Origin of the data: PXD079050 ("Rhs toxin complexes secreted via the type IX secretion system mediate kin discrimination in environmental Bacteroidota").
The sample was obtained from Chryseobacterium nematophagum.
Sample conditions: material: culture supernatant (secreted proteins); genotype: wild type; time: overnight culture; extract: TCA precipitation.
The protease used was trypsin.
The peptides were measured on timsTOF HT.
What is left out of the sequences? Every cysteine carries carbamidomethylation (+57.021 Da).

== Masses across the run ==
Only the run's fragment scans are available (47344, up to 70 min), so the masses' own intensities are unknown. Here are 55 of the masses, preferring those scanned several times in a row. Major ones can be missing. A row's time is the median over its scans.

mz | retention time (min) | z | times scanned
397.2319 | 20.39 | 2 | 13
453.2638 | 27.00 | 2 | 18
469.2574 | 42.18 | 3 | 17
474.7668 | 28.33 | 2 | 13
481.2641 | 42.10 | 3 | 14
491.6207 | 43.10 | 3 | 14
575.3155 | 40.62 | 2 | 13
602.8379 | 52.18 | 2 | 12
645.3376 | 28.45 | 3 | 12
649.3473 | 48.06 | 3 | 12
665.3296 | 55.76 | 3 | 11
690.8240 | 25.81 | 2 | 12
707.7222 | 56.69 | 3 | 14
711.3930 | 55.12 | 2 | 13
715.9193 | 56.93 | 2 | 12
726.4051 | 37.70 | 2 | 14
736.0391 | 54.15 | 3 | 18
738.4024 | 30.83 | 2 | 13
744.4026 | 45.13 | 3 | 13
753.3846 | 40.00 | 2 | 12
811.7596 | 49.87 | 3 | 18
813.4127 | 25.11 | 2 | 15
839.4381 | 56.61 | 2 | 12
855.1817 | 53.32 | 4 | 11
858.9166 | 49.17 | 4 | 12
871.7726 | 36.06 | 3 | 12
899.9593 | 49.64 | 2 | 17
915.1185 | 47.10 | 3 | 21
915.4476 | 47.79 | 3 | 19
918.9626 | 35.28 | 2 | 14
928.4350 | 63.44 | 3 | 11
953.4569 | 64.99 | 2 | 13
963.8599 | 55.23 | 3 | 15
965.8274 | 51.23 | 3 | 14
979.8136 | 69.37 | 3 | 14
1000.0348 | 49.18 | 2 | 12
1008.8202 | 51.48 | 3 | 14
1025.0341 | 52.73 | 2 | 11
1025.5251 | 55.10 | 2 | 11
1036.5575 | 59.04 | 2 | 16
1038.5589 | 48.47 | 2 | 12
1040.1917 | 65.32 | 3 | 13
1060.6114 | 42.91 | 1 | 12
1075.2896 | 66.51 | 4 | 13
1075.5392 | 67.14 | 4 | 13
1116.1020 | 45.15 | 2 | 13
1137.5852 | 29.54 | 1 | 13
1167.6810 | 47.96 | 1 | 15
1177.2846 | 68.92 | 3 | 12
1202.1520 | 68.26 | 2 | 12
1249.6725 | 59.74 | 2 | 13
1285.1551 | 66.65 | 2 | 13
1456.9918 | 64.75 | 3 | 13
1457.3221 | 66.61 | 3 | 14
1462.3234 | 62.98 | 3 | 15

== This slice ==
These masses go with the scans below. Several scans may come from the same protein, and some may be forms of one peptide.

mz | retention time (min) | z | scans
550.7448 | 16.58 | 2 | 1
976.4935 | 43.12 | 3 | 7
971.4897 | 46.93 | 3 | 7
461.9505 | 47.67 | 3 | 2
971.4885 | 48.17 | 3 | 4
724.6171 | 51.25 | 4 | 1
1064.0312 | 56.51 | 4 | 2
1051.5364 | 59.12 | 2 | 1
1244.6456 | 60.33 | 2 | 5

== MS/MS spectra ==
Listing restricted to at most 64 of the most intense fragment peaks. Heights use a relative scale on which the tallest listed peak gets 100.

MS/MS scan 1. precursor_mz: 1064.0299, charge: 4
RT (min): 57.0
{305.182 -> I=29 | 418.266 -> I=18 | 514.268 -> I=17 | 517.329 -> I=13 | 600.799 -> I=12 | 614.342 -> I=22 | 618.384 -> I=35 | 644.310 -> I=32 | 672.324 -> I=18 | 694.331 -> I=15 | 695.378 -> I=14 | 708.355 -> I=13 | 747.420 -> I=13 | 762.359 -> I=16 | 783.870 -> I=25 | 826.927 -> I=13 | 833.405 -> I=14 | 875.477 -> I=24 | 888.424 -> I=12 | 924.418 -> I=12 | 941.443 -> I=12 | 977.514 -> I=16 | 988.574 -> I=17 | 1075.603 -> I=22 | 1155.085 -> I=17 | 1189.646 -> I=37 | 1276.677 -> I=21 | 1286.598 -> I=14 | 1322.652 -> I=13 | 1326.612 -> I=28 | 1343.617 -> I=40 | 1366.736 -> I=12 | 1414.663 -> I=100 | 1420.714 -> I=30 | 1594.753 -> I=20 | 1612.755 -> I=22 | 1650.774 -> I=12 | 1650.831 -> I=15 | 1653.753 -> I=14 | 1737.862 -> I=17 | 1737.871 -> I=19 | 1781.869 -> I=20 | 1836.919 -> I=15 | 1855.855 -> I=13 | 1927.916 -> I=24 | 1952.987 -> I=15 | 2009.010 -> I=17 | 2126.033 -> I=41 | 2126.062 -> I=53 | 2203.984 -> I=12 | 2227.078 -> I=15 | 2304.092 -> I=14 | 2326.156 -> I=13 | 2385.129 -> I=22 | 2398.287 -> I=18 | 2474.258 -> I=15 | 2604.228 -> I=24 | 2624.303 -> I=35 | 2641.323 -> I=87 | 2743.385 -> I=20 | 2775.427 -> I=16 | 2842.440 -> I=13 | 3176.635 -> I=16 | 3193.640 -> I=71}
Fragment assignments: none made
Proposed peptide: not identified

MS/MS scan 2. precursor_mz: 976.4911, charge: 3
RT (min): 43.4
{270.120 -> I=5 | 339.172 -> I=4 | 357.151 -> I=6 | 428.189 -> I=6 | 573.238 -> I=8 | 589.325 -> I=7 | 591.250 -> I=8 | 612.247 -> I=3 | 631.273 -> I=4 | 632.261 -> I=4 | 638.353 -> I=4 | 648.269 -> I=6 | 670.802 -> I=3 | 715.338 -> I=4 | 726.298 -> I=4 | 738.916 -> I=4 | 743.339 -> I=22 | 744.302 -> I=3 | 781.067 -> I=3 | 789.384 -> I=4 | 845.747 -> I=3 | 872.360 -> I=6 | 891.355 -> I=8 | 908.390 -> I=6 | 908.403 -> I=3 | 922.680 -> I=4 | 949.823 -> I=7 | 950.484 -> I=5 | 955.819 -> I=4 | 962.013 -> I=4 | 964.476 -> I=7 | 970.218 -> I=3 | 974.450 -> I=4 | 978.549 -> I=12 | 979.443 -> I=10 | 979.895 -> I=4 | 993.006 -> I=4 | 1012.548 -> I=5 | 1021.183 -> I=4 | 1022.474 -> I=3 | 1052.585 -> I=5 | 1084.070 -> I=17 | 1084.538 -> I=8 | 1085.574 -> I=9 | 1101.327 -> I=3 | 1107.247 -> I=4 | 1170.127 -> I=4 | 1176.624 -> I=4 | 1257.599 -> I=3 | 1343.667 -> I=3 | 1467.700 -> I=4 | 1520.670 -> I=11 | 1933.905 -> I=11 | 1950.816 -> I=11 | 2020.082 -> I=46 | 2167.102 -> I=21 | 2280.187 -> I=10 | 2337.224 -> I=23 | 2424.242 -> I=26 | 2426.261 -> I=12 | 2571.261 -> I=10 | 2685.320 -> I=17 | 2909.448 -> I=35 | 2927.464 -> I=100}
Fragment assignments: 1176.624 y10, 638.353 y11++ +V, 962.013 y17++, 2020.082 y18 +P, 2167.102 y19 +M[Oxidation], 1084.070 y19++, 2280.187 y20 +I, 2337.224 y21 +G, 2424.242 y22 +S, 2571.261 y23 +M[Oxidation], 2685.320 y24 +N, 591.250 b5, 648.269 b6 +G, 908.390 b8 +IM[Oxidation], 339.172 b3-H2O, 573.238 b5-H2O, 743.339 b7-H2O, 891.355 b8-NH3, 2927.464 parent
Proposed peptide: EINM[Oxidation]SGIM[Oxidation]PGNYIISVETQTQTVNKK
Estimated confidence: 90%
Source protein: T9SS C-terminal target domain-containing protein (D1632_17680, A0A3M7L6A9)

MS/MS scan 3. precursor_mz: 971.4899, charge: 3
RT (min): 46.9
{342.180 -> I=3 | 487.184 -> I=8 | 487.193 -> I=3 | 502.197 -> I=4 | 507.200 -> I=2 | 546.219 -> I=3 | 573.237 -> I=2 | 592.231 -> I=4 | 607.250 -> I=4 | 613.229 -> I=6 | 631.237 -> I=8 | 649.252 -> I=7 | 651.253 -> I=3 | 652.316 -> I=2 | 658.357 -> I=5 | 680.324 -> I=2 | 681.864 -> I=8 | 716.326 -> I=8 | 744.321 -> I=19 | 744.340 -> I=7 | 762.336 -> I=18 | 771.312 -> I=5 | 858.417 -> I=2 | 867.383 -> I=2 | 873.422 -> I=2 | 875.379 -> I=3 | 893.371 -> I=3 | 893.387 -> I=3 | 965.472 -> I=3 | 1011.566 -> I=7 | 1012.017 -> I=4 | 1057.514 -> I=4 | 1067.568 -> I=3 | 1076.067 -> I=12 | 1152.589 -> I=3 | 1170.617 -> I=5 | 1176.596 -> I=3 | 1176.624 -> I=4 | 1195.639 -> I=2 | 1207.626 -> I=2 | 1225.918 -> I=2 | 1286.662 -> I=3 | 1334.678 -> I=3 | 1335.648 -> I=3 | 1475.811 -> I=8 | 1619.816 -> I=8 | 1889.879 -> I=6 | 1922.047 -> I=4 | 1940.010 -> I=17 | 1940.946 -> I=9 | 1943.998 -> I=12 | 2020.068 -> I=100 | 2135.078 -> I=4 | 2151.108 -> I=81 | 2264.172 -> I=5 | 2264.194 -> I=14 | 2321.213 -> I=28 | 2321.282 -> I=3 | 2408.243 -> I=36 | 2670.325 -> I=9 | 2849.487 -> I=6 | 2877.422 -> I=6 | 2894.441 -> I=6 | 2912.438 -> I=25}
Compared with scan 2, this peptide measures about 15.00 Da lighter. Shared peaks include scan 2's y10 and y18. Shifted by that mass: that scan's b8 to 893.371, y24 to 2670.325.
Fragment assignments: 1176.624 y10, 681.864 y12++ +SV, 1475.811 y13 +I, 2020.068 y18, 2151.108 y19 +M, 1076.067 y19++, 2264.194 y20 +I, 2321.213 y21 +G, 2408.243 y22 +S, 2670.325 y24 +N[Deamidated]M[Oxidation], 1335.648 y24++, 592.231 b5, 649.252 b6 +G, 762.336 b7 +I, 893.371 b8 +M, 1152.589 y21-NH3++, 1195.639 y22-H2O++, 487.184 b4-H2O, 631.237 b6-H2O, 744.321 b7-H2O, 875.379 b8-H2O, 965.472 parent-H2O+++, 2912.438 parent, 658.357 internal PGNYII
Proposed peptide: EIN[Deamidated]M[Oxidation]SGIMPGNYIISVETQTQTVNKK
Estimated confidence: 90%
Source protein: T9SS C-terminal target domain-containing protein (D1632_17680, A0A3M7L6A9)

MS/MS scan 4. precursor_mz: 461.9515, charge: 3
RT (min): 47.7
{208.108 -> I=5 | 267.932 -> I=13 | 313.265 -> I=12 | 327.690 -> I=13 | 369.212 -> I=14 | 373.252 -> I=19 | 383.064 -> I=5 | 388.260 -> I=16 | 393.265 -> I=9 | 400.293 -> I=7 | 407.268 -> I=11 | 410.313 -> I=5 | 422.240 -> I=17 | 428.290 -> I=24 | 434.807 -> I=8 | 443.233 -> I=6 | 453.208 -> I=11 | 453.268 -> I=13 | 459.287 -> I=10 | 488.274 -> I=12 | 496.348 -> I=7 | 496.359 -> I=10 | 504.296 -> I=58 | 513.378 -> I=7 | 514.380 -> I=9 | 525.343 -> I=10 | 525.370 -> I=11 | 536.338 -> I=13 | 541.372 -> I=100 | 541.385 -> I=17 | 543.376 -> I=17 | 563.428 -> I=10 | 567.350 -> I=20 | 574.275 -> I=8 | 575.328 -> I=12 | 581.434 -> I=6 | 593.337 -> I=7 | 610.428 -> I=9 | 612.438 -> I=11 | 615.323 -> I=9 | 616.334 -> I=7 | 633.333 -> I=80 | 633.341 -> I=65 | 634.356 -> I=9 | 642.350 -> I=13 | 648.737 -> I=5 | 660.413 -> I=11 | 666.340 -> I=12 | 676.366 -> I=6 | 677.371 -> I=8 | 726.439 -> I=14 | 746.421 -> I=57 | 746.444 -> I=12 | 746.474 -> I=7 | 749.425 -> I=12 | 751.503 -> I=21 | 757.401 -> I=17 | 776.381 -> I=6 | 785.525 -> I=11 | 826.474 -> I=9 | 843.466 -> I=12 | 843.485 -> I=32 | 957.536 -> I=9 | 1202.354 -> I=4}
Fragment assignments: 373.252 y3 +VVR, 504.296 y4 +M, 633.341 y5 +E, 746.421 y6 +L, 843.485 y7 +P, 422.240 y7++, 428.290 b4, 541.372 b5 +I, 751.503 b7 +PL, 615.323 y5-H2O, 400.293 a4, 513.378 a5, 453.268 internal IPLE
Proposed peptide: KVSIIPLEMVVR
Estimated confidence: 99%
Source protein: Phosphoribosylaminoimidazole-succinocarboxamide synthase (purC, A0A3M7TIC6)

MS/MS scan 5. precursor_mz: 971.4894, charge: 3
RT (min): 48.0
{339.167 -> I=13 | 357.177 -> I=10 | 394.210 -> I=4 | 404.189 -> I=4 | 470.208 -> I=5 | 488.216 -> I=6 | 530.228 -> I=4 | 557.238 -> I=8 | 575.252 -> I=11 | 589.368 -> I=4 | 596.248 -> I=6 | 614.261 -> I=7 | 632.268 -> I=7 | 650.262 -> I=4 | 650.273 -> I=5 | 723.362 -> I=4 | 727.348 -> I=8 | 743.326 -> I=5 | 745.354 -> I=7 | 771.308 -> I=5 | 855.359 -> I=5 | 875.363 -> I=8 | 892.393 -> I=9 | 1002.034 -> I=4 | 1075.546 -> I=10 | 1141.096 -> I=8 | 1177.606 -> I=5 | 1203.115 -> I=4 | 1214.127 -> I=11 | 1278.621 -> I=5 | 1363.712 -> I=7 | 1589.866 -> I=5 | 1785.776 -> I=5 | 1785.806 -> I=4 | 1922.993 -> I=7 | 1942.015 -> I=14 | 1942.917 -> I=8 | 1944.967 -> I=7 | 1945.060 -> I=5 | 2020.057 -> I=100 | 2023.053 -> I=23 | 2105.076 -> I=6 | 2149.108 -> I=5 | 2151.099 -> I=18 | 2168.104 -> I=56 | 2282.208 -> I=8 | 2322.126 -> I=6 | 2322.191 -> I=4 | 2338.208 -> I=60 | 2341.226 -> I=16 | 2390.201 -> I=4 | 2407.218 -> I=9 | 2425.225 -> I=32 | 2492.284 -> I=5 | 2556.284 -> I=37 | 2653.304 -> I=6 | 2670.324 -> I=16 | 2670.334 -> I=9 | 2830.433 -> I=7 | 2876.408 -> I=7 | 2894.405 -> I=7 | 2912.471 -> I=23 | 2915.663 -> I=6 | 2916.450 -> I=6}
Fragment assignments: 589.368 y5, 1177.606 y10, 1363.712 y12 +SV, 1589.866 y14 +II, 2168.104 y19, 1141.096 y20++ +I, 2338.208 y21 +G, 2425.225 y22 +S, 2556.284 y23 +M, 1278.621 y23++, 2670.324 y24 +N, 357.177 b3 +EIN, 488.216 b4 +M, 575.252 b5 +S, 632.268 b6 +G, 745.354 b7 +I, 892.393 b8 +M[Oxidation], 1002.034 y18-H2O++, 2151.099 y19-NH3, 1075.546 y19-H2O++, 2407.218 y22-H2O, 2492.284 y23-CH4SO, 2653.304 y24-NH3, 339.167 b3-H2O, 470.208 b4-H2O, 557.238 b5-H2O, 614.261 b6-H2O, 727.348 b7-H2O, 875.363 b8-NH3
Proposed peptide: EINMSGIM[Oxidation]PGNYIISVETQTQ[Deamidated]TVNKK
Estimated confidence: 45%
Other possibilities: EINMSGIM[Oxidation]PGNYIISVETQ[Deamidated]TQTVNKK, 40%
Source protein: T9SS C-terminal target domain-containing protein (D1632_17680, A0A3M7L6A9)

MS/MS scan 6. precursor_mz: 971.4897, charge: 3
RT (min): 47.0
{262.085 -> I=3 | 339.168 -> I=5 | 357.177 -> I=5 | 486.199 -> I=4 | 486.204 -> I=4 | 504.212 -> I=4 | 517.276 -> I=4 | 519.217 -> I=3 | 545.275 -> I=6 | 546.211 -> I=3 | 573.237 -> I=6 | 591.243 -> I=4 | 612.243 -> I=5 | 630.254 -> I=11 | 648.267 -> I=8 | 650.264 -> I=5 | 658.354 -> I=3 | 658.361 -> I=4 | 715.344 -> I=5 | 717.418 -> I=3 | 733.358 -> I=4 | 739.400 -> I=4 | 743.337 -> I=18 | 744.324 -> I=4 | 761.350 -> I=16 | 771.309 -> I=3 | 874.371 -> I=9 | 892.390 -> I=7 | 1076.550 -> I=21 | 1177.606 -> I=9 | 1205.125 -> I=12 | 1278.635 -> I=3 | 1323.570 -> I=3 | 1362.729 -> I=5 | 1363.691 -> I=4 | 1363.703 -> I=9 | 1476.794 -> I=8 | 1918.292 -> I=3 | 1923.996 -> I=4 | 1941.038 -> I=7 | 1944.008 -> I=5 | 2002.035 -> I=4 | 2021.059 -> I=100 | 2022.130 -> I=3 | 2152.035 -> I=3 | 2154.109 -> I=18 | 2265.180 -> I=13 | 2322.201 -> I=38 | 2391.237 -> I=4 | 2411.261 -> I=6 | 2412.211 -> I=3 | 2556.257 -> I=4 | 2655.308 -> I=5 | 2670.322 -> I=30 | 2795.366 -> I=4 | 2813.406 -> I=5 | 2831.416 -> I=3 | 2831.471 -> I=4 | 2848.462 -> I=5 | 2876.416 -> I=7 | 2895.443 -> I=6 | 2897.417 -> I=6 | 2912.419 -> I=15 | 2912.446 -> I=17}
Against scan 2, this peptide measures about 15.00 Da lighter. Shared peaks include scan 2's b5 and b6. Moved by the same mass, divided by the ion's charge: scan 2's y19++ to 1076.550, y20 to 2265.180, y21 to 2322.201, y23 to 2556.257, y24 to 2670.322.
Fragment assignments: 717.418 y6, 1177.606 y10, 1363.703 y12 +SV, 1476.794 y13 +I, 1923.996 y17, 2021.059 y18 +P, 1076.550 y19++ +M, 2265.180 y20 +I, 2322.201 y21 +G, 1205.125 y22++ +S, 2556.257 y23 +M[Oxidation], 1278.635 y23++, 2670.322 y24 +N, 357.177 b3 +EIN, 504.212 b4 +M[Oxidation], 591.243 b5 +S, 648.267 b6 +G, 761.350 b7 +I, 892.390 b8 +M, 1323.570 b12, 2391.237 y22-H2O, 339.168 b3-H2O, 486.204 b4-H2O, 573.237 b5-H2O, 630.254 b6-H2O, 743.337 b7-H2O, 744.324 b7-NH3, 874.371 b8-H2O, 733.358 a7, 2912.446 parent, 262.085 internal NM[Oxidation], 545.275 internal PGNYI, 658.354 internal PGNYII
Proposed peptide: EINM[Oxidation]SGIMPGNYIISVETQ[Deamidated]TQTVNKK
Estimated confidence: 80%
Other possibilities: EINM[Oxidation]SGIMPGNYIISVETQTQ[Deamidated]TVNKK, 10%
Source protein: T9SS C-terminal target domain-containing protein (D1632_17680, A0A3M7L6A9)

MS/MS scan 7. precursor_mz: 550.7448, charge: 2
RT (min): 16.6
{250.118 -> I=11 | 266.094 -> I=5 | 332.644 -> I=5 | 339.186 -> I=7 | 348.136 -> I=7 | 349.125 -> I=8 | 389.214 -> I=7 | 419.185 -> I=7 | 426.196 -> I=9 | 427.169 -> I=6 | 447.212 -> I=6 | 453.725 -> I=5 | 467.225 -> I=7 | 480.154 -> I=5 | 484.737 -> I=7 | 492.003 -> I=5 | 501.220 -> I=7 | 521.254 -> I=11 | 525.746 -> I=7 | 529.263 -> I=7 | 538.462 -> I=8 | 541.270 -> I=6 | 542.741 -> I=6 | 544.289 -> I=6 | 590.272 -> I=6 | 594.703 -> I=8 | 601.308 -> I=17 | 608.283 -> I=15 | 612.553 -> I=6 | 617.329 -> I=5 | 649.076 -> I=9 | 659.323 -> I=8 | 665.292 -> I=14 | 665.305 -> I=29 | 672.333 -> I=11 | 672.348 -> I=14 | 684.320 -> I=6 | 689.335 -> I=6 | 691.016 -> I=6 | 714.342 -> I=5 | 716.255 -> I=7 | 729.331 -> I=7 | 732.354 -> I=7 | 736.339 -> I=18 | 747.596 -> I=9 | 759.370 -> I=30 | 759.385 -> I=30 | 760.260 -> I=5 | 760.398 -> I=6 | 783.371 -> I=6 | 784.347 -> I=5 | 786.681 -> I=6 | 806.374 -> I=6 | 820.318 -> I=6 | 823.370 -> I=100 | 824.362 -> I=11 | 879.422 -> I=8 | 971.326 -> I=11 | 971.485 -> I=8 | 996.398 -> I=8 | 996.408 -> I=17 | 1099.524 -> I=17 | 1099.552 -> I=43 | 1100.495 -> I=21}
Fragment assignments: 521.254 y4, 608.283 y5 +S, 665.305 y6 +G, 736.339 y7 +A, 823.370 y8 +S, 590.272 y5-H2O, 601.308 y6-CH4SO, 672.348 y7-CH4SO, 759.370 y8-CH4SO, 250.118 a2
Proposed peptide: NYSAGSM[Oxidation]AQR
Estimated confidence: 99%
Source protein: Phosphoribosylaminoimidazole-succinocarboxamide synthase (purC, A0A3M7TIC6)

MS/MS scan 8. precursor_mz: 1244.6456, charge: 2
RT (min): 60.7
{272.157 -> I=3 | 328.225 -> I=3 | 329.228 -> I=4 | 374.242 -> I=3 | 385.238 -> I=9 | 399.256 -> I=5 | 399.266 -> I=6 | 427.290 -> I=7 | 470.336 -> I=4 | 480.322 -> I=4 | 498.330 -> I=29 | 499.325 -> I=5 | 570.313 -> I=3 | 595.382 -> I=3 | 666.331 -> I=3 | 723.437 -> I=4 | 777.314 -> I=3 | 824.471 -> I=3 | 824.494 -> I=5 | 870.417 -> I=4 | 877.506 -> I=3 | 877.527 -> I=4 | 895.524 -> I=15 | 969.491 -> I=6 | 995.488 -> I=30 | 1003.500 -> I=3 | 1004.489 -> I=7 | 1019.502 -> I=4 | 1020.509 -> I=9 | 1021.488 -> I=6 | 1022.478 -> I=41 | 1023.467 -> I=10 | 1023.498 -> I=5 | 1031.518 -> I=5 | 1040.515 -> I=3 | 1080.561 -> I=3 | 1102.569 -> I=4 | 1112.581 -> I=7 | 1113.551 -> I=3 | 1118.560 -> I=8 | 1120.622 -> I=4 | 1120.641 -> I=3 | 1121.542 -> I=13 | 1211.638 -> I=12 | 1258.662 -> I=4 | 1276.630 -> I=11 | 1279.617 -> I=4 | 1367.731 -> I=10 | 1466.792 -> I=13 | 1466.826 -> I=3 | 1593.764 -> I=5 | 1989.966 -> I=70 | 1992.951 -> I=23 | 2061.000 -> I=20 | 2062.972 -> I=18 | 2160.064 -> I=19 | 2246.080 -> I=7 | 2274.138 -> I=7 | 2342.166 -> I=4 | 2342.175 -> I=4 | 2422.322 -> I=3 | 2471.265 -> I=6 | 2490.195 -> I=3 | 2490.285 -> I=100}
Fragment assignments: none made
Proposed peptide: none found

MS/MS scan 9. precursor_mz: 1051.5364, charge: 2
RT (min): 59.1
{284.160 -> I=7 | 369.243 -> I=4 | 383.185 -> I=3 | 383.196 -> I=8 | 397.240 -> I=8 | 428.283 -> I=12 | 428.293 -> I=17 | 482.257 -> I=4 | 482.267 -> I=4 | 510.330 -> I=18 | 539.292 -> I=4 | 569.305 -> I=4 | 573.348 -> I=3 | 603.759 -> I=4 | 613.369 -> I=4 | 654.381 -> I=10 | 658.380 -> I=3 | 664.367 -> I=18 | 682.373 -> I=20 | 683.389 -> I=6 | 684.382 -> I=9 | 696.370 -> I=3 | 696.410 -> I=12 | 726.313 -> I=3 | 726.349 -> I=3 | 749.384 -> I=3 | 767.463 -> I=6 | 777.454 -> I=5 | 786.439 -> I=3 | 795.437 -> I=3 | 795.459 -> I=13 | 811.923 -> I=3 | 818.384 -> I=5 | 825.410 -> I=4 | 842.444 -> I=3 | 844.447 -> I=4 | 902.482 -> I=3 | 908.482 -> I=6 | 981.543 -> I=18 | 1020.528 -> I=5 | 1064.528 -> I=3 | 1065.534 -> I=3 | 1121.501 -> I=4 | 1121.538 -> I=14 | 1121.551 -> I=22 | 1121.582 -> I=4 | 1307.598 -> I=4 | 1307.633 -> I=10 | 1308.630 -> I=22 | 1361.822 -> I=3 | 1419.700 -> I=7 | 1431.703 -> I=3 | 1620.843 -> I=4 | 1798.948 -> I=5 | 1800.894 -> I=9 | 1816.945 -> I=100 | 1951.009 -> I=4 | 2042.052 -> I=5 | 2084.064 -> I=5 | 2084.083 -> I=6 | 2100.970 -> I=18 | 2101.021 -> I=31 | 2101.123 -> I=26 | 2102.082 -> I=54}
Fragment assignments: 1307.598 y11, 482.257 b5, 682.373 b7 +IS, 795.459 b8 +I, 664.367 b7-H2O, 777.454 b8-H2O, 654.381 a7, 767.463 a8
Proposed peptide: GVIPDISITESMQDIIENK
Estimated confidence: 60%
Source protein: Peptidase S41 (D1632_12865, A0A3M7L7B9), if the peptide is right

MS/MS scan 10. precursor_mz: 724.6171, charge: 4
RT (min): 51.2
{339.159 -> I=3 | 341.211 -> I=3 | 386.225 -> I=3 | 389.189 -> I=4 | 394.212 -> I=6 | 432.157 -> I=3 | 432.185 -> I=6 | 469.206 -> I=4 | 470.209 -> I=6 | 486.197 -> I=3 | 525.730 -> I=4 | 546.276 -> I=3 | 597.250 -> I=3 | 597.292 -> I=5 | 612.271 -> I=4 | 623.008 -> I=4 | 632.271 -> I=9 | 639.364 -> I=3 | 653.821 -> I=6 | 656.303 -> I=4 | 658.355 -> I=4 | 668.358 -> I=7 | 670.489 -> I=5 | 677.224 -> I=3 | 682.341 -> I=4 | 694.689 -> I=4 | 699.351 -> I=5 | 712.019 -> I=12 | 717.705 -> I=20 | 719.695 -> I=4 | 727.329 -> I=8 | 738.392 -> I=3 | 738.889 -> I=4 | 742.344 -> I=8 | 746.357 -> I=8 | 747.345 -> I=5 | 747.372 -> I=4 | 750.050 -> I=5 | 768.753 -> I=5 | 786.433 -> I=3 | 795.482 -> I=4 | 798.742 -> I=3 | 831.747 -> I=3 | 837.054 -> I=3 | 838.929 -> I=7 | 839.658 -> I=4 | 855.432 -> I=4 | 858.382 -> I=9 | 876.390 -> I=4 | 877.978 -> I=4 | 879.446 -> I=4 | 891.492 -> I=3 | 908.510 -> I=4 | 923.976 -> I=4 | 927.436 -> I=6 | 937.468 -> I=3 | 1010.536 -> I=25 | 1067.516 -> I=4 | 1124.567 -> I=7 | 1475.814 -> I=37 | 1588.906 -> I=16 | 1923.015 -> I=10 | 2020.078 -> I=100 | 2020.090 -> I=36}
Fragment assignments: 1475.814 y13, 738.392 y13++, 1588.906 y14 +I, 1923.015 y17 +GNY, 2020.078 y18 +P, 1010.536 y18++, 717.705 y19+++ +M, 632.271 b6, 876.390 b8 +IM, 786.433 y14-NH3++, 470.209 b4-H2O, 858.382 b8-H2O, 432.185 internal PGNY, 658.355 internal PGNYII, 738.889 y13++ isotope
Proposed peptide: EINMSGIMPGNYIISVETQTQTVNKK
Estimated confidence: 60%
Source protein: T9SS C-terminal target domain-containing protein (D1632_17680, A0A3M7L6A9), if the peptide is right

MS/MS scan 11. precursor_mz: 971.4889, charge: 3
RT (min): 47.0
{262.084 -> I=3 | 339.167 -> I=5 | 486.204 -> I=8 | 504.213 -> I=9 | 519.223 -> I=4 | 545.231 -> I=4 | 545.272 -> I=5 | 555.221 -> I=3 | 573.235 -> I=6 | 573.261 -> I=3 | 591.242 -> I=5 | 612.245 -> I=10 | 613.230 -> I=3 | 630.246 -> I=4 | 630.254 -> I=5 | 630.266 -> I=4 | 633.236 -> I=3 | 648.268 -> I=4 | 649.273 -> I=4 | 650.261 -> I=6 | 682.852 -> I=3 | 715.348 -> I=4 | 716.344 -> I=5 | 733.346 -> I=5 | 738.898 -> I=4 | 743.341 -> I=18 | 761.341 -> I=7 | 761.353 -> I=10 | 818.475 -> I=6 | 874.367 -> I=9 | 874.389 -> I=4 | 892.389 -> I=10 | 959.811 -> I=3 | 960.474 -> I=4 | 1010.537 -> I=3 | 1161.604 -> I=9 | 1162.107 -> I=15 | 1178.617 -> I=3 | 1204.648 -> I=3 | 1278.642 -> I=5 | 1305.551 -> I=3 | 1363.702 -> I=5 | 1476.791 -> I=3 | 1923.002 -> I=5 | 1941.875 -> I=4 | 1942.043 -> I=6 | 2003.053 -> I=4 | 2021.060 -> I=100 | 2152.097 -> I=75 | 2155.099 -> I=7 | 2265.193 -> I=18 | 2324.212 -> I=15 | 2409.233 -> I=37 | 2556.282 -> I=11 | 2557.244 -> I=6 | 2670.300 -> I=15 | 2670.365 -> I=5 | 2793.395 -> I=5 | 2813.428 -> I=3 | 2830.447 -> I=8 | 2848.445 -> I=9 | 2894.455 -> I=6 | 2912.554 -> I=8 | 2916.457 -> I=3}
Against scan 2, the neutral mass is about 15.01 Da lighter. Recurring here: scan 2's b5 and b6. Moved by the same mass: that scan's y19 to 2152.097, y20 to 2265.193, y22 to 2409.233, y23 to 2556.282, y24 to 2670.300.
Fragment assignments: 818.475 y7, 1363.702 y12, 1476.791 y13 +I, 738.898 y13++, 2021.060 y18, 2152.097 y19 +M, 2265.193 y20 +I, 1161.604 y21++ +G, 2409.233 y22 +S, 2556.282 y23 +M[Oxidation], 1278.642 y23++, 2670.300 y24 +N, 504.213 b4, 591.242 b5 +S, 648.268 b6 +G, 761.353 b7 +I, 892.389 b8 +M, 2003.053 y18-H2O, 339.167 b3-H2O, 486.204 b4-H2O, 573.235 b5-H2O, 630.254 b6-H2O, 743.341 b7-H2O, 874.389 b8-H2O, 1305.551 b12-H2O, 262.084 internal NM[Oxidation], 545.272 internal PGNYI, 1162.107 y21++ isotope
Proposed peptide: EINM[Oxidation]SGIMPGNYIISVETQ[Deamidated]TQTVNKK
Estimated confidence: 80%
Source protein: T9SS C-terminal target domain-containing protein (D1632_17680, A0A3M7L6A9), if the peptide is right

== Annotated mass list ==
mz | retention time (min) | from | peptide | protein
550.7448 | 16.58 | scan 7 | NYSAGSM[Oxidation]AQR | purC
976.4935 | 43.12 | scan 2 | EINM[Oxidation]SGIM[Oxidation]PGNYIISVETQTQTVNKK | T9SS C-terminal target domain-containing protein (A0A3M7L6A9)
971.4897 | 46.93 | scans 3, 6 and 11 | EIN[Deamidated]M[Oxidation]SGIMPGNYIISVETQTQTVNKK | T9SS C-terminal target domain-containing protein (A0A3M7L6A9)
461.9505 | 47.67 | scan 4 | KVSIIPLEMVVR | purC
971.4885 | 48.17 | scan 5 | EINMSGIM[Oxidation]PGNYIISVETQTQ[Deamidated]TVNKK (site uncertain) | T9SS C-terminal target domain-containing protein (A0A3M7L6A9)
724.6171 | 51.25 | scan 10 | EINMSGIMPGNYIISVETQTQTVNKK (uncertain) | T9SS C-terminal target domain-containing protein (A0A3M7L6A9), if the peptide is right
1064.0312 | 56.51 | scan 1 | unknown | -
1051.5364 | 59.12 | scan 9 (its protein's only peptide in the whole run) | GVIPDISITESMQDIIENK (uncertain) | Peptidase S41 (A0A3M7L7B9), if the peptide is right (rests on one peptide)
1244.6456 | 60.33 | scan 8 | unknown | -

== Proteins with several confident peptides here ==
- Scans 4 and 7: 2 peptides of Phosphoribosylaminoimidazole-succinocarboxamide synthase (purC, A0A3M7TIC6). These scans cover residues 83-104 of its 239 residues.